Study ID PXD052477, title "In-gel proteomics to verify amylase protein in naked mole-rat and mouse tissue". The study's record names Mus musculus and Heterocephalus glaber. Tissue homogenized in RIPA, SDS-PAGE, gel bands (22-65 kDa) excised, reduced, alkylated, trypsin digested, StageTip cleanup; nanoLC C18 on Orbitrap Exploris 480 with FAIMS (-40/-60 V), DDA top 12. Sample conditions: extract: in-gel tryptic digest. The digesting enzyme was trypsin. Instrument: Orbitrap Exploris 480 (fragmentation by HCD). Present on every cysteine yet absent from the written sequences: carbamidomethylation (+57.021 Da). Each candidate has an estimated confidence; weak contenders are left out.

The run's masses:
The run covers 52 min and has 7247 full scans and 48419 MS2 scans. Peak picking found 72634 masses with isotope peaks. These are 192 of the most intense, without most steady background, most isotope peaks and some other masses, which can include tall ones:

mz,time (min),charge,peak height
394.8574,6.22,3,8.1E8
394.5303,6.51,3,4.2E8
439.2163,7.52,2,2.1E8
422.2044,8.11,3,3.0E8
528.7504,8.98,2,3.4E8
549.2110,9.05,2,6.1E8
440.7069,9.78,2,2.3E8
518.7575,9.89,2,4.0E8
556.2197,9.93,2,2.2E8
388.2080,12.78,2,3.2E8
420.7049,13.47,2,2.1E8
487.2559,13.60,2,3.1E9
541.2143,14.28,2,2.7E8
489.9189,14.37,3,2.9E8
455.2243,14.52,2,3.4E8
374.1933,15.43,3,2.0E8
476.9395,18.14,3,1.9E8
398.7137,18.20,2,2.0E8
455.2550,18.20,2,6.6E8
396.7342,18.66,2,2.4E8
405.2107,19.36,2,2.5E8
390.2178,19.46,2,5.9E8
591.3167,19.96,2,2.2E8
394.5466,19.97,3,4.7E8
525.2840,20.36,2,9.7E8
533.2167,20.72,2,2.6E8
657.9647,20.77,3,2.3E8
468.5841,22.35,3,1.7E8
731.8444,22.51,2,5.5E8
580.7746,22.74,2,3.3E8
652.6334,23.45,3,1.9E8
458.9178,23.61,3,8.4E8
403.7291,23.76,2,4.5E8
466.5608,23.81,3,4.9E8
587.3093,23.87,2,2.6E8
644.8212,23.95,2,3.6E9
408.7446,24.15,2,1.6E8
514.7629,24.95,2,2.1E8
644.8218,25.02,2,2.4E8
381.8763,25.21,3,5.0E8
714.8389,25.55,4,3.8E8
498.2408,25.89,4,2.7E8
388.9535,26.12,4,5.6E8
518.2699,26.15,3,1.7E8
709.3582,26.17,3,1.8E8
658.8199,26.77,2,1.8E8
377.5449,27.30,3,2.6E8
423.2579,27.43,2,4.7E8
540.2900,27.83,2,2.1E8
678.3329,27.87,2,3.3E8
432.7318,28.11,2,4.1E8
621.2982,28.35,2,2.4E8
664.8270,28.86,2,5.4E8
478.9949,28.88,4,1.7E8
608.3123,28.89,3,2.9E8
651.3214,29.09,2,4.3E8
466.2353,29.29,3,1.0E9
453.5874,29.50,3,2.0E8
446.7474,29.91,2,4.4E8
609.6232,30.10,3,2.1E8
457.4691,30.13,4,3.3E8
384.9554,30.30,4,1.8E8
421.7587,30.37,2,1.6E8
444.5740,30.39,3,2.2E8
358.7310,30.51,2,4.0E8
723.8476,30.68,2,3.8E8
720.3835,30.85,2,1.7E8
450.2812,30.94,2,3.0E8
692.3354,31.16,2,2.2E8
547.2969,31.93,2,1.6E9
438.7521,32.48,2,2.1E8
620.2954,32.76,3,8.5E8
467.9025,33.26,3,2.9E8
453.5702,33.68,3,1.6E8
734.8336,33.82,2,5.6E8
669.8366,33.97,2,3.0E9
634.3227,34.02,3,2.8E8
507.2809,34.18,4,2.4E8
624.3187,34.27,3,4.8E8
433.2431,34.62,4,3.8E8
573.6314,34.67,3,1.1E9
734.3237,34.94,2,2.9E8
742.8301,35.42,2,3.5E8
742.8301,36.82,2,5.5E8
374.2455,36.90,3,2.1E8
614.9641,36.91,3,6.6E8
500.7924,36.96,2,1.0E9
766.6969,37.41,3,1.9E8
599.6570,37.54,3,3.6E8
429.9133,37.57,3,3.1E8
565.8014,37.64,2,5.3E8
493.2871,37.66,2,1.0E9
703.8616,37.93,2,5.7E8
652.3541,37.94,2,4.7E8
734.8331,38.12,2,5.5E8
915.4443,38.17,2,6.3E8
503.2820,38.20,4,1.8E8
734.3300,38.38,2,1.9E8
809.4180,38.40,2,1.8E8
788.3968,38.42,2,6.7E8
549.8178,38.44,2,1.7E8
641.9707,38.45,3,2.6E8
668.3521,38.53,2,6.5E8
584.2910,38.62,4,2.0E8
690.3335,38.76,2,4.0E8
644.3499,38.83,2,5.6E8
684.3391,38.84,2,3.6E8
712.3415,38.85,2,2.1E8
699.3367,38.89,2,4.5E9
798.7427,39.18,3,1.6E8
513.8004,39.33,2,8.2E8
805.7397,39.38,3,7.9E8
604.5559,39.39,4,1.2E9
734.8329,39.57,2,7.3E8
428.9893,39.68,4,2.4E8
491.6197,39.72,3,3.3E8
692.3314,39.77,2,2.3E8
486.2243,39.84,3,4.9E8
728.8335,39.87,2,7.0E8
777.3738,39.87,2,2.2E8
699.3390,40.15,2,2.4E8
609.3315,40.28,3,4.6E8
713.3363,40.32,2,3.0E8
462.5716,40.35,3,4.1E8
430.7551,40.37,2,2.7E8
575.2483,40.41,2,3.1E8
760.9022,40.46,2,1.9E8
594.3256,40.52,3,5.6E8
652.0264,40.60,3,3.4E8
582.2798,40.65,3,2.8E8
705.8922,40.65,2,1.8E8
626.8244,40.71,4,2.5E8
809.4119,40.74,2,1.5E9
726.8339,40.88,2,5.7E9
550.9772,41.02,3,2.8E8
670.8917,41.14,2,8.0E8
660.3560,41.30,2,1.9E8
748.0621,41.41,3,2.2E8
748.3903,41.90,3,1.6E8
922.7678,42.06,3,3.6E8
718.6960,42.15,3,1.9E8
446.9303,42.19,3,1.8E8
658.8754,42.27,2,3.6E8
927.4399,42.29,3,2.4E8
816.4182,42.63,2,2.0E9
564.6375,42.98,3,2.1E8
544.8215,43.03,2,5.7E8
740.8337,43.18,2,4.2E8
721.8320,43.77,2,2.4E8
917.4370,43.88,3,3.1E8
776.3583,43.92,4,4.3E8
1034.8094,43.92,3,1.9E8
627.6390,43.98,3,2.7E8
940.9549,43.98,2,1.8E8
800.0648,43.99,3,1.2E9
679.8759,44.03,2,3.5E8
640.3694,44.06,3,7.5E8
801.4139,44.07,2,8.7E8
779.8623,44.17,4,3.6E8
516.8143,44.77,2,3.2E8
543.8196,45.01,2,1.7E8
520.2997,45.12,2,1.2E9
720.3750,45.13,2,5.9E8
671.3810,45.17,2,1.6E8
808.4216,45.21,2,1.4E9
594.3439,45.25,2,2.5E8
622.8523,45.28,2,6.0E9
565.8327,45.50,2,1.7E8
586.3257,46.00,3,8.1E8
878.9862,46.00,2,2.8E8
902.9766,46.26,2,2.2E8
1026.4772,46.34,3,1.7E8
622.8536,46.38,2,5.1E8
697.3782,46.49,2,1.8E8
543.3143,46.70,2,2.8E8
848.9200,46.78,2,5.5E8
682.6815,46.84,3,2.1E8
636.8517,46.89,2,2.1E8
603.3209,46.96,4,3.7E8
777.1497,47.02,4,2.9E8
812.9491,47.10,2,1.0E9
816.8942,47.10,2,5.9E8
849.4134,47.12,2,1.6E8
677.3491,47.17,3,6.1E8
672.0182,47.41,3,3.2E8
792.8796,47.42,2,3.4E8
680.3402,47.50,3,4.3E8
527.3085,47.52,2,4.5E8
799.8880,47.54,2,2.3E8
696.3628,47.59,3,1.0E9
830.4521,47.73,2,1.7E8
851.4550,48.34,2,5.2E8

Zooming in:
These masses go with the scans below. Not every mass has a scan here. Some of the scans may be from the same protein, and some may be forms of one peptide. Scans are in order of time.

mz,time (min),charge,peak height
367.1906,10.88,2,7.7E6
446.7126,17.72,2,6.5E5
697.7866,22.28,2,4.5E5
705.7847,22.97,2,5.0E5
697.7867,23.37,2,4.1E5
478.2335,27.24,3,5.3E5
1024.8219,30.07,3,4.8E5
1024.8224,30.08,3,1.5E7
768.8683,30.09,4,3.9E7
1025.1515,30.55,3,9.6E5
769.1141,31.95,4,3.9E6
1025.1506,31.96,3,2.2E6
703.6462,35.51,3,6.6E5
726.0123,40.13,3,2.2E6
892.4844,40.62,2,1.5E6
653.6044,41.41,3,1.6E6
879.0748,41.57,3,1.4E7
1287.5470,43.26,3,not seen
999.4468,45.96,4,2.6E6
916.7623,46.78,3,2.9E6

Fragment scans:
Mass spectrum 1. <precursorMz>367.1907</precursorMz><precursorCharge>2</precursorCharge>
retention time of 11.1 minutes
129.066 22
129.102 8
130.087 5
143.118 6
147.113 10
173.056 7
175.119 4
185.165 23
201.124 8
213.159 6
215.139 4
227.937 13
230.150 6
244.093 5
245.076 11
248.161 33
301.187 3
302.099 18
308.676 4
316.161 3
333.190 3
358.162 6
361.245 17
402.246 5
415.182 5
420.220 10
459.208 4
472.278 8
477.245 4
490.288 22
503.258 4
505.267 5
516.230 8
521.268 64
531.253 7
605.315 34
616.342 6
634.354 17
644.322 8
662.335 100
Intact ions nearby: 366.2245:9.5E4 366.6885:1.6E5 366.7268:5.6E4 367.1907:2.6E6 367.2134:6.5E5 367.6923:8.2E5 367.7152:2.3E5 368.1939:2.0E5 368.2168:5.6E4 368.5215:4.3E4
Proposed sequence: AGDELTK
Assignment confidence: 0.99
Close rivals: nothing close
Peak labels:
  147.113 y1
  248.161 y2
  361.245 y3
  490.288 y4
  605.315 y5
  662.335 y6
  129.066 b2
  244.093 b3
  129.102 y1-H2O
  130.087 y1-NH3
  230.150 y2-H2O
  472.278 y4-H2O
  644.322 y6-H2O
  173.056 int GD
  215.139 int LT
  245.076 int DE
  302.099 int GDE
  358.162 int DEL
  415.182 int GDEL
  459.208 int DELT

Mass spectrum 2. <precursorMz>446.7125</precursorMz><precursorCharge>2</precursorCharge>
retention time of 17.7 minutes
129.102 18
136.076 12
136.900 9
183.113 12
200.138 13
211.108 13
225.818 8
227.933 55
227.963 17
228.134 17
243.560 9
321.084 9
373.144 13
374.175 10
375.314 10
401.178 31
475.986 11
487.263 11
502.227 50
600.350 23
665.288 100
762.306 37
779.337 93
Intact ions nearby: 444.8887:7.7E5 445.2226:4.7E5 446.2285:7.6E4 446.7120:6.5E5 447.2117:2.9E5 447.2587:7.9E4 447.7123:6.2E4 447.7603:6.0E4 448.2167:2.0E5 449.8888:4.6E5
Proposed sequence: no confident match

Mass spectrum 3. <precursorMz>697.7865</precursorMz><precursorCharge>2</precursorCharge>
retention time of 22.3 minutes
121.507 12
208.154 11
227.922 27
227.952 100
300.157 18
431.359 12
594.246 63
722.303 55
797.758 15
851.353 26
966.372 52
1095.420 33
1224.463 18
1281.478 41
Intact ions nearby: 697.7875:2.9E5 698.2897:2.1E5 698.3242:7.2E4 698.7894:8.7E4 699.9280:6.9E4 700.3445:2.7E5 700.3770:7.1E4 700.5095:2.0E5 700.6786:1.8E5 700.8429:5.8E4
Proposed sequence: LGEEDEQGW[Oxidation]CR
Assignment confidence: 0.70
Close rivals: nothing close
Peak labels:
  594.246 y4
  722.303 y5
  851.353 y6
  966.372 y7
  1095.420 y8
  1224.463 y9
  1281.478 y10
  300.157 b3

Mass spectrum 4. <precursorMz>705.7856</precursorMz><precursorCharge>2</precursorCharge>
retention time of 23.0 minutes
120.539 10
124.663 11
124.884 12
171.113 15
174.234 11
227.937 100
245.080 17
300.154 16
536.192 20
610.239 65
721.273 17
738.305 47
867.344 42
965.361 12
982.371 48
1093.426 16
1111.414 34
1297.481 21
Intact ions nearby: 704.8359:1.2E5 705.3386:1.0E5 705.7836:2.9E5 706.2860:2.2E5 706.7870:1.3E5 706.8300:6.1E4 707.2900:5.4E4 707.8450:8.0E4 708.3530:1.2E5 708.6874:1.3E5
Proposed sequence: LGEEDEQGW[Dioxidation]CR
Assignment confidence: 0.85
Close rivals: nothing close
Peak labels:
  610.239 y4
  738.305 y5
  867.344 y6
  982.371 y7
  1111.414 y8
  1297.481 y10
  171.113 b2
  300.154 b3
  536.192 y3-NH3
  721.273 y5-NH3

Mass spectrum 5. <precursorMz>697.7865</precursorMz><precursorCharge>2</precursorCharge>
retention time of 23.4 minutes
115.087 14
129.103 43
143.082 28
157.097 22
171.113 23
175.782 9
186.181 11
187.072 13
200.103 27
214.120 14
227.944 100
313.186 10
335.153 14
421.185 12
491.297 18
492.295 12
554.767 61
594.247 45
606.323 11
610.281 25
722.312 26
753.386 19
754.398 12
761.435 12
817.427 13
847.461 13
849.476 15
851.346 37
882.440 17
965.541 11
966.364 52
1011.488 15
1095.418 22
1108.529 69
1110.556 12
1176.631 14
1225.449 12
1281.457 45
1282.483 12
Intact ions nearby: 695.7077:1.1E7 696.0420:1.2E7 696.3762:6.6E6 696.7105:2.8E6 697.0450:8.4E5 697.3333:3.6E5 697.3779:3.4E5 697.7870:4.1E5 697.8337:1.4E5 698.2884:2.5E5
Relative to scan 4, the neutral mass is about 16.00 Da lighter. Shared peaks include that scan's b2. Moved by the same mass: scan 4's y4 to 594.247, y5 to 722.312, y6 to 851.346, y7 to 966.364, y8 to 1095.418.
Proposed sequence: LGEEDEQGW[Oxidation]CR
Assignment confidence: 0.75
Close rivals: nothing close
Peak labels:
  335.153 y2
  594.247 y4
  722.312 y5
  851.346 y6
  966.364 y7
  1095.418 y8
  1281.457 y10
  171.113 b2

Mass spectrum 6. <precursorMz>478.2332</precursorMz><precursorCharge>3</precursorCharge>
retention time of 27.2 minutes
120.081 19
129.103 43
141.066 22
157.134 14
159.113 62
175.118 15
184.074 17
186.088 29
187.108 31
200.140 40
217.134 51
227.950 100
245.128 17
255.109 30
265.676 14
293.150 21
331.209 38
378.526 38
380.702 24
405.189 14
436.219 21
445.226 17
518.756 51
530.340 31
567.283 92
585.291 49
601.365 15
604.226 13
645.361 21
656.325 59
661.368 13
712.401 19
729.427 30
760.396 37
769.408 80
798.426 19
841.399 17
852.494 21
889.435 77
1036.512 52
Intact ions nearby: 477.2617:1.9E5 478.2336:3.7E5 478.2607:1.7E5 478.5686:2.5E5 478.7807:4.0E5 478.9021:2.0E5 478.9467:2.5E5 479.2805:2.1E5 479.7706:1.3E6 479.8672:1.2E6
Proposed sequence: GGANPFEDDAKGVR
Assignment confidence: 0.99
Close rivals: nothing close
Peak labels:
  175.118 y1
  331.209 y3
  530.340 y5
  265.676 y5 2+
  645.361 y6
  760.396 y7
  380.702 y7 2+
  889.435 y8
  445.226 y8 2+
  1036.512 y9
  518.756 y9 2+
  567.283 y10 2+
  186.088 b3
  436.219 y8-H2O 2+
  604.226 int PFEDD
  120.081 immonium F

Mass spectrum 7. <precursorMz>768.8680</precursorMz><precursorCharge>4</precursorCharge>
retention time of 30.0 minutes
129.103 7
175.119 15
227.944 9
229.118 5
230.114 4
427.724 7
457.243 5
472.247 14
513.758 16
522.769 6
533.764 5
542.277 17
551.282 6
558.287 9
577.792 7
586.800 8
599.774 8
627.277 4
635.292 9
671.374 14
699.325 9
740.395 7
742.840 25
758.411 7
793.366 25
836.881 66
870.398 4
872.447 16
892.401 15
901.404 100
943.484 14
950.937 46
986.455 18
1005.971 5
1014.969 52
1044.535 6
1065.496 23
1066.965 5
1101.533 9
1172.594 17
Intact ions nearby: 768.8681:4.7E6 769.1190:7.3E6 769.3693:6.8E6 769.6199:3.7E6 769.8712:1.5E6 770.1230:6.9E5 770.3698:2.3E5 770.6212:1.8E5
Proposed sequence: KAEGATLSNATGAVESTSQAGDRGSVSSYDR
Assignment confidence: 0.99
Close rivals: nothing close
Peak labels:
  175.119 y1
  627.277 y5
  870.398 y8
  513.758 y9 2+
  599.774 y11 2+
  635.292 y12 2+
  699.325 y13 2+
  742.840 y14 2+
  793.366 y15 2+
  836.881 y16 2+
  901.404 y17 2+
  950.937 y18 2+
  986.455 y19 2+
  1014.969 y20 2+
  1065.496 y21 2+
  457.243 b5
  558.287 b6
  671.374 b7
  758.411 b8
  872.447 b9
  943.484 b10
  472.247 b10 2+
  1044.535 b11
  522.769 b11 2+
  551.282 b12 2+
  1172.594 b13
  586.800 b13 2+
  892.401 y17-H2O 2+
  1005.971 y20-H2O 2+
  740.395 b8-H2O
  427.724 b9-H2O 2+
  542.277 b12-H2O 2+
  577.792 b13-H2O 2+
  229.118 int VE
  230.114 int GAT

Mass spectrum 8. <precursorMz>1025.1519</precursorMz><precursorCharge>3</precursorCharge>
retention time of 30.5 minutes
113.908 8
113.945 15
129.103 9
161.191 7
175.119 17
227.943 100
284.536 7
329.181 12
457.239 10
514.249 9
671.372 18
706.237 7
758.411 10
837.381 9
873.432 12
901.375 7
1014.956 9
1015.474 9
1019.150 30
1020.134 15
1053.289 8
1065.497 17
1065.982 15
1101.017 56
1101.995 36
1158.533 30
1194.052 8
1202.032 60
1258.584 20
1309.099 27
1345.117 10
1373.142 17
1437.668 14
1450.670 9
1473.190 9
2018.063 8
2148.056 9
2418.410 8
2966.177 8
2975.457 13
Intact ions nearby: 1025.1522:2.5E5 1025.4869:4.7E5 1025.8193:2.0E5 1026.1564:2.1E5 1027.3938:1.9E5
Proposed sequence: KAEGATLSN[Deamidated]ATGAVESTSQAGDRGSVSSYDR
Assignment confidence: 0.40
Close rivals: nothing close
Peak labels:
  175.119 y1
  1014.956 y20 2+
  1065.497 y21 2+
  1101.017 y22 2+
  1158.533 y23 2+
  1202.032 y24 2+
  1258.584 y25 2+
  1309.099 y26 2+
  1373.142 y28 2+
  1437.668 y29 2+
  1473.190 y30 2+
  329.181 b3
  457.239 b5
  671.372 b7
  758.411 b8
  873.432 b9
  514.249 b11-H2O 2+
  1015.474 b22-H2O 2+
  1019.150 precursor-H2O 3+

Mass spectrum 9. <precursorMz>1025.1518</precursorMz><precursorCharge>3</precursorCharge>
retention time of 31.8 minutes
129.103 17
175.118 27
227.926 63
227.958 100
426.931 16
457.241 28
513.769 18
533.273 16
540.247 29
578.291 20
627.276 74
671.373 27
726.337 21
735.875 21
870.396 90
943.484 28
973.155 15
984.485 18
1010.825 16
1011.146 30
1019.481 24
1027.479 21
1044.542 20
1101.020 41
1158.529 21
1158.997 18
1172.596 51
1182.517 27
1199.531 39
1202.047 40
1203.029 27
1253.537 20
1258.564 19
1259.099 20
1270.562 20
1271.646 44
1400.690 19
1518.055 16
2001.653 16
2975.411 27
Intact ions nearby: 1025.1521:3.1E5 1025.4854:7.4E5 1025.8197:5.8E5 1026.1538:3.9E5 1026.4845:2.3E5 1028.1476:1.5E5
Against scan 7, the neutral mass is about 0.99 Da heavier. Recurring here: scan 7's b5, b7, b10, b11, b13, y1, y5 and y8.
Proposed sequence: KAEGATLSNATGAVESTSQAGDR[Deamidated]GSVSSYDR
Assignment confidence: 0.90
Close rivals: nothing close
Peak labels:
  175.118 y1
  540.247 y4
  627.276 y5
  726.337 y6
  870.396 y8
  1027.479 y9
  1199.531 y11
  1270.562 y12
  1158.529 y23 2+
  1202.047 y24 2+
  1258.564 y25 2+
  457.241 b5
  671.373 b7
  943.484 b10
  1044.542 b11
  1172.596 b13
  1271.646 b14
  1400.690 b15
  1182.517 y11-NH3
  1253.537 y12-NH3
  513.769 b11-H2O 2+
  578.291 b13-NH3 2+
  1259.099 b27-NH3 2+
  1019.481 precursor-NH3 3+

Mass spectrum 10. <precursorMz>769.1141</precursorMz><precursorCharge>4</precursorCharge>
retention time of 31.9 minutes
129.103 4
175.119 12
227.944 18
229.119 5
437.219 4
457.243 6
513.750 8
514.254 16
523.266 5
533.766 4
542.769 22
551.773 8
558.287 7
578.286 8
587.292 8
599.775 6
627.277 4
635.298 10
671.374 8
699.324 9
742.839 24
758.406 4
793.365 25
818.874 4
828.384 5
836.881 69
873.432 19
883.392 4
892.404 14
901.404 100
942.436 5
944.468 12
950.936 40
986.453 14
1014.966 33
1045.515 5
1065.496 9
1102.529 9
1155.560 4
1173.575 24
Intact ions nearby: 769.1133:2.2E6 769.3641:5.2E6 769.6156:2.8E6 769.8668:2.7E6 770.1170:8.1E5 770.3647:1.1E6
The same neutral mass as scan 9, in a different charge state and at about the same time. A modification may sit on another residue here, which would move the fragments between the two sites. Shared peaks include scan 9's b5, b7, y1 and y5.
Proposed sequence: KAEGATLSN[Deamidated]ATGAVESTSQAGDRGSVSSYDR
Assignment confidence: 0.98
Close rivals: nothing close
Peak labels:
  175.119 y1
  627.277 y5
  513.750 y9 2+
  599.775 y11 2+
  635.298 y12 2+
  699.324 y13 2+
  742.839 y14 2+
  793.365 y15 2+
  836.881 y16 2+
  901.404 y17 2+
  950.936 y18 2+
  986.453 y19 2+
  1014.966 y20 2+
  1065.496 y21 2+
  457.243 b5
  558.287 b6
  671.374 b7
  758.406 b8
  873.432 b9
  437.219 b9 2+
  944.468 b10
  1045.515 b11
  523.266 b11 2+
  1102.529 b12
  551.773 b12 2+
  1173.575 b13
  587.292 b13 2+
  892.404 y17-H2O 2+
  514.254 b11-H2O 2+
  542.769 b12-H2O 2+
  1155.560 b13-H2O
  578.286 b13-H2O 2+
  229.119 int VE

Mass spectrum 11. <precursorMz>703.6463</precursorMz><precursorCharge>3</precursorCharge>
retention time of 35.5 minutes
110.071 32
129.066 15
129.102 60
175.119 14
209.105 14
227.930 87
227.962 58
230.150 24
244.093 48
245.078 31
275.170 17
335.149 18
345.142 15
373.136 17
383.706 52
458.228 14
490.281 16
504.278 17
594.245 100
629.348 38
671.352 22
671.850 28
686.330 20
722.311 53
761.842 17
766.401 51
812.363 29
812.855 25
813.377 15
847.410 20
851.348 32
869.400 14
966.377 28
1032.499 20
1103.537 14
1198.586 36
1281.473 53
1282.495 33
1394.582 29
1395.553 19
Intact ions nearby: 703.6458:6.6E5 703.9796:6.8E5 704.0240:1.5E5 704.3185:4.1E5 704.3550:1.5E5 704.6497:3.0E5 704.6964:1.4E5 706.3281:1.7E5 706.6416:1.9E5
Proposed sequence: AGDELTKLGEEDEQGW[Oxidation]CR
Assignment confidence: 0.75
Close rivals: nothing close
Peak labels:
  175.119 y1
  335.149 y2
  594.245 y4
  722.311 y5
  851.348 y6
  966.377 y7
  1281.473 y10
  1394.582 y11
  761.842 y12 2+
  812.363 y13 2+
  129.066 b2
  244.093 b3
  373.136 b4
  345.142 a4

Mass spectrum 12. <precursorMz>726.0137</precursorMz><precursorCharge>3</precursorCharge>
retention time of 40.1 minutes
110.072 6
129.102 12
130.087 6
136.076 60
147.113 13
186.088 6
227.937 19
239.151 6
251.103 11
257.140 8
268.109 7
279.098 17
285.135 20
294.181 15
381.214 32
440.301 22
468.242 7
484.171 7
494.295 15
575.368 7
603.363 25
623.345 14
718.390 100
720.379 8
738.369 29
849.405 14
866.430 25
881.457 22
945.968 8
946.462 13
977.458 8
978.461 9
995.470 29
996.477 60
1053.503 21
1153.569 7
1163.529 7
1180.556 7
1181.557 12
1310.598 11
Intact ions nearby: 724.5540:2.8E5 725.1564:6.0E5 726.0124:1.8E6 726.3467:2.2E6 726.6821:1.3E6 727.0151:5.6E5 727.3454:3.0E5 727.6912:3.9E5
Proposed sequence: VRALYDYDGQEQDELSFK
Assignment confidence: 0.99
Close rivals: nothing close
Peak labels:
  147.113 y1
  294.181 y2
  381.214 y3
  494.295 y4
  623.345 y5
  738.369 y6
  866.430 y7
  995.470 y8
  1180.556 y10
  440.301 b4
  603.363 b5
  718.390 b6
  881.457 b7
  996.477 b8
  1053.503 b9
  1181.557 b10
  1310.598 b11
  129.102 y1-H2O
  130.087 y1-NH3
  849.405 y7-NH3
  977.458 y8-H2O
  239.151 b2-NH3
  978.461 b8-H2O
  1163.529 b10-H2O
  575.368 a5
  1153.569 a10
  186.088 int GQ
  251.103 int YD-CO
  279.098 int YD
  136.076 immonium Y

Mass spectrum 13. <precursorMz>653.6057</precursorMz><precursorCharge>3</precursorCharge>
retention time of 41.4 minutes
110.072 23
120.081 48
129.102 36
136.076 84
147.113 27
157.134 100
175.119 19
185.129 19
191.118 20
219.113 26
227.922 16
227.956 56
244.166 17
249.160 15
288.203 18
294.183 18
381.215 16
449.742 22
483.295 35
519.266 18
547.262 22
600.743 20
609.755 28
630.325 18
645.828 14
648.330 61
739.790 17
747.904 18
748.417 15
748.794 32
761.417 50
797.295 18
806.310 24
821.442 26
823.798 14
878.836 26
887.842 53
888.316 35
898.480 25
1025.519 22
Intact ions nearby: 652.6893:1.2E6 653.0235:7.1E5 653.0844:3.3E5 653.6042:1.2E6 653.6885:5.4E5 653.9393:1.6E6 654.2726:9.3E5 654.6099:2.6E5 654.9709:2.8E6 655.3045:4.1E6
Proposed sequence: ALYDYDGQEQDELSFK and a calcium ion in place of two protons (+37.947 Da), position not fixed by the fragments
Assignment confidence: 0.40
Close rivals: nothing close
Peak labels:
  147.113 y1
  294.183 y2
  381.215 y3
  609.755 y10 2+
  748.794 y12 2+
  806.310 y13 2+
  887.842 y14 2+
  185.129 b2
  129.102 y1-H2O
  600.743 y10-H2O 2+
  739.790 y12-H2O 2+
  797.295 y13-H2O 2+
  878.836 y14-H2O 2+
  157.134 a2
  120.081 immonium F
  136.076 immonium Y

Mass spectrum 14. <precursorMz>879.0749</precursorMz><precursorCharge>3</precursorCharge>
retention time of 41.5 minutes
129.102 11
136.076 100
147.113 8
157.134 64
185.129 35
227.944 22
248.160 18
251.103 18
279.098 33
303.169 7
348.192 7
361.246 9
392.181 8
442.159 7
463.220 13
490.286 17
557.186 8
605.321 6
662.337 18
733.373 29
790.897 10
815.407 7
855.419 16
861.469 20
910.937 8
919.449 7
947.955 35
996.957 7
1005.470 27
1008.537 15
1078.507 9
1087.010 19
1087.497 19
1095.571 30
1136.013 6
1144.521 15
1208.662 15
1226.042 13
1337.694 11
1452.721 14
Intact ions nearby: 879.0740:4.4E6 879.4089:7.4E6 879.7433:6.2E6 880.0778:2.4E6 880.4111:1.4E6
Against scan 1, the neutral mass is about 1901.84 Da heavier. Shared peaks include that scan's y1, y2, y3, y4, y5 and y6.
Proposed sequence: ALYDYDGQEQDELSFKAGDELTK
Assignment confidence: 0.99
Close rivals: nothing close
Peak labels:
  147.113 y1
  248.160 y2
  361.246 y3
  490.286 y4
  605.321 y5
  662.337 y6
  733.373 y7
  861.469 y8
  1008.537 y9
  1095.571 y10
  1208.662 y11
  1337.694 y12
  1452.721 y13
  790.897 y14 2+
  855.419 y15 2+
  919.449 y16 2+
  947.955 y17 2+
  1005.470 y18 2+
  1087.010 y19 2+
  1144.521 y20 2+
  1226.042 y21 2+
  185.129 b2
  348.192 b3
  463.220 b4
  129.102 y1-H2O
  910.937 y16-NH3 2+
  996.957 y18-NH3 2+
  1136.013 y20-NH3 2+
  157.134 a2
  251.103 int YD-CO
  279.098 int YD
  392.181 int LYD
  442.159 int YDY
  557.186 int YDYD
  136.076 immonium Y

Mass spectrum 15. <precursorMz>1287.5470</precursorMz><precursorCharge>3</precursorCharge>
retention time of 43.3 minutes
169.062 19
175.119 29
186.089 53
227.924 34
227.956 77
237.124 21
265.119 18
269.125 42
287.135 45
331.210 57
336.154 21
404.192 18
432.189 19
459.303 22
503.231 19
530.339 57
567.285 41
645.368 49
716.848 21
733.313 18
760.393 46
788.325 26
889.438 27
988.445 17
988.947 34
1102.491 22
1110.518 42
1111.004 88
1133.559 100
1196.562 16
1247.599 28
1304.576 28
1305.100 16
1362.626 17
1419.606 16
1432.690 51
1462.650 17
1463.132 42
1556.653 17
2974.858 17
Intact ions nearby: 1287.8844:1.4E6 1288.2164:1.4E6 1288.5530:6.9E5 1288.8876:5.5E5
Compared with scan 6, the neutral mass is about 2427.94 Da heavier. Recurring here: scan 6's y1, y3, y5, y6, y7, y8 and y10 2+.
Proposed sequence: GQTYATEWSDDESGNPFGGNEAN[Deamidated]GGANPFEDDAKGVR
Assignment confidence: 0.80
Close rivals: GQTYATEWSDDESGNPFGGN[Deamidated]EANGGANPFEDDAKGVR [0.05]
These differ only in where the modification sits.
Peak labels (first sequence):
  175.119 y1
  331.210 y3
  459.303 y4
  530.339 y5
  645.368 y6
  760.393 y7
  889.438 y8
  1133.559 y10
  567.285 y10 2+
  1247.599 y11
  1432.690 y14
  716.848 y14 2+
  988.445 y20 2+
  1110.518 y22 2+
  186.089 b2
  287.135 b3
  169.062 b2-NH3
  269.125 b3-H2O
  432.189 b4-H2O
  503.231 b5-H2O
  733.313 b7-H2O
  237.124 int TY-CO
  265.119 int TY
  336.154 int TYA
  988.947 y20 2+ isotope

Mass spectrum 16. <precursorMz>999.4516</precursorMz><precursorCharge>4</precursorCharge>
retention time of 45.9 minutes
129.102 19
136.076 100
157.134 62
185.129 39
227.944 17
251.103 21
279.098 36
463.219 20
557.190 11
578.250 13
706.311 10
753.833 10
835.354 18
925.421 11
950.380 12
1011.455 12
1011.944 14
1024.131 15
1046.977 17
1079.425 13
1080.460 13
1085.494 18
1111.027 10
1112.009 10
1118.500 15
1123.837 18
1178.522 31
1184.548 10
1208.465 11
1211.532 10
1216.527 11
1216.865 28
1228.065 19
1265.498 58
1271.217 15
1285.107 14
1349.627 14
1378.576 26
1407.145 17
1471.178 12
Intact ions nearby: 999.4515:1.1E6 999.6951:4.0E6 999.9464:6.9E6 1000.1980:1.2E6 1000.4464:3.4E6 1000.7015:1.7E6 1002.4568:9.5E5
Proposed sequence: ALYDYDGQEQDELSFKAGDELTKLGEEDEQGWCR
Assignment confidence: 0.90
Close rivals: nothing close
Peak labels:
  578.250 y4
  706.311 y5
  835.354 y6
  950.380 y7
  1079.425 y8
  1208.465 y9
  1265.498 y10
  1378.576 y11
  753.833 y12 2+
  925.421 y15 2+
  1011.455 y17 2+
  1046.977 y18 2+
  1111.027 y19 2+
  1184.548 y20 2+
  1228.065 y21 2+
  1085.494 y28 3+
  1123.837 y29 3+
  1216.527 y31 3+
  185.129 b2
  463.219 b4
  157.134 a2
  251.103 int YD-CO
  279.098 int YD
  557.190 int YDYD
  136.076 immonium Y
  1216.865 y31 3+ isotope

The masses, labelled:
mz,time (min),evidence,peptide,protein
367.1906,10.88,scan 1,AGDELTK,Pacsin1 (or a close relative)
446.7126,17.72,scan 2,no label,-
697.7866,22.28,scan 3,LGEEDEQGW[Oxidation]CR (uncertain),"Pacsin1, if the peptide is right"
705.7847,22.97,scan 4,LGEEDEQGW[Dioxidation]CR,Pacsin1
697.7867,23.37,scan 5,LGEEDEQGW[Oxidation]CR (uncertain),"Pacsin1, if the peptide is right"
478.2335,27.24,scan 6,GGANPFEDDAKGVR,Pacsin1
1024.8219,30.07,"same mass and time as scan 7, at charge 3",KAEGATLSNATGAVESTSQAGDRGSVSSYDR,Pacsin1
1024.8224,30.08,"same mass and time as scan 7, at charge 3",KAEGATLSNATGAVESTSQAGDRGSVSSYDR,Pacsin1
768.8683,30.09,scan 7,KAEGATLSNATGAVESTSQAGDRGSVSSYDR,Pacsin1
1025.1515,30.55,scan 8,KAEGATLSN[Deamidated]ATGAVESTSQAGDRGSVSSYDR (only a guess),"Pacsin1, if the peptide is right"
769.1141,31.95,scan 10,KAEGATLSN[Deamidated]ATGAVESTSQAGDRGSVSSYDR,Pacsin1
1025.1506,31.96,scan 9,KAEGATLSNATGAVESTSQAGDR[Deamidated]GSVSSYDR,Pacsin1
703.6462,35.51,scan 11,AGDELTKLGEEDEQGW[Oxidation]CR (uncertain),"Pacsin1, if the peptide is right"
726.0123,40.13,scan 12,VRALYDYDGQEQDELSFK,Pacsin1
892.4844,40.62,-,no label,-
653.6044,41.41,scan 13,"ALYDYDGQEQDELSFK and a calcium ion in place of two protons (+37.947 Da), position not fixed by the fragments (only a guess)","Pacsin1, if the peptide is right"
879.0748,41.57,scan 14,ALYDYDGQEQDELSFKAGDELTK,Pacsin1
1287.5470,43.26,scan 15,GQTYATEWSDDESGNPFGGNEAN[Deamidated]GGANPFEDDAKGVR (site uncertain),Pacsin1
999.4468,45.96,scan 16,ALYDYDGQEQDELSFKAGDELTKLGEEDEQGWCR,Pacsin1
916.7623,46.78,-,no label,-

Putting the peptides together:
- Scans 1, 4, 6, 7, 9, 10, 12, 14, 15 and 16: 8 peptides of Protein kinase C and casein kinase substrate in neurons protein 1 (Pacsin1, Q61644, Mus musculus). These scans cover residues 319-422 of its 441 residues. 1 of the peptides could also come from a close relative. Scans 3, 5, 8, 11 and 13 may belong here too.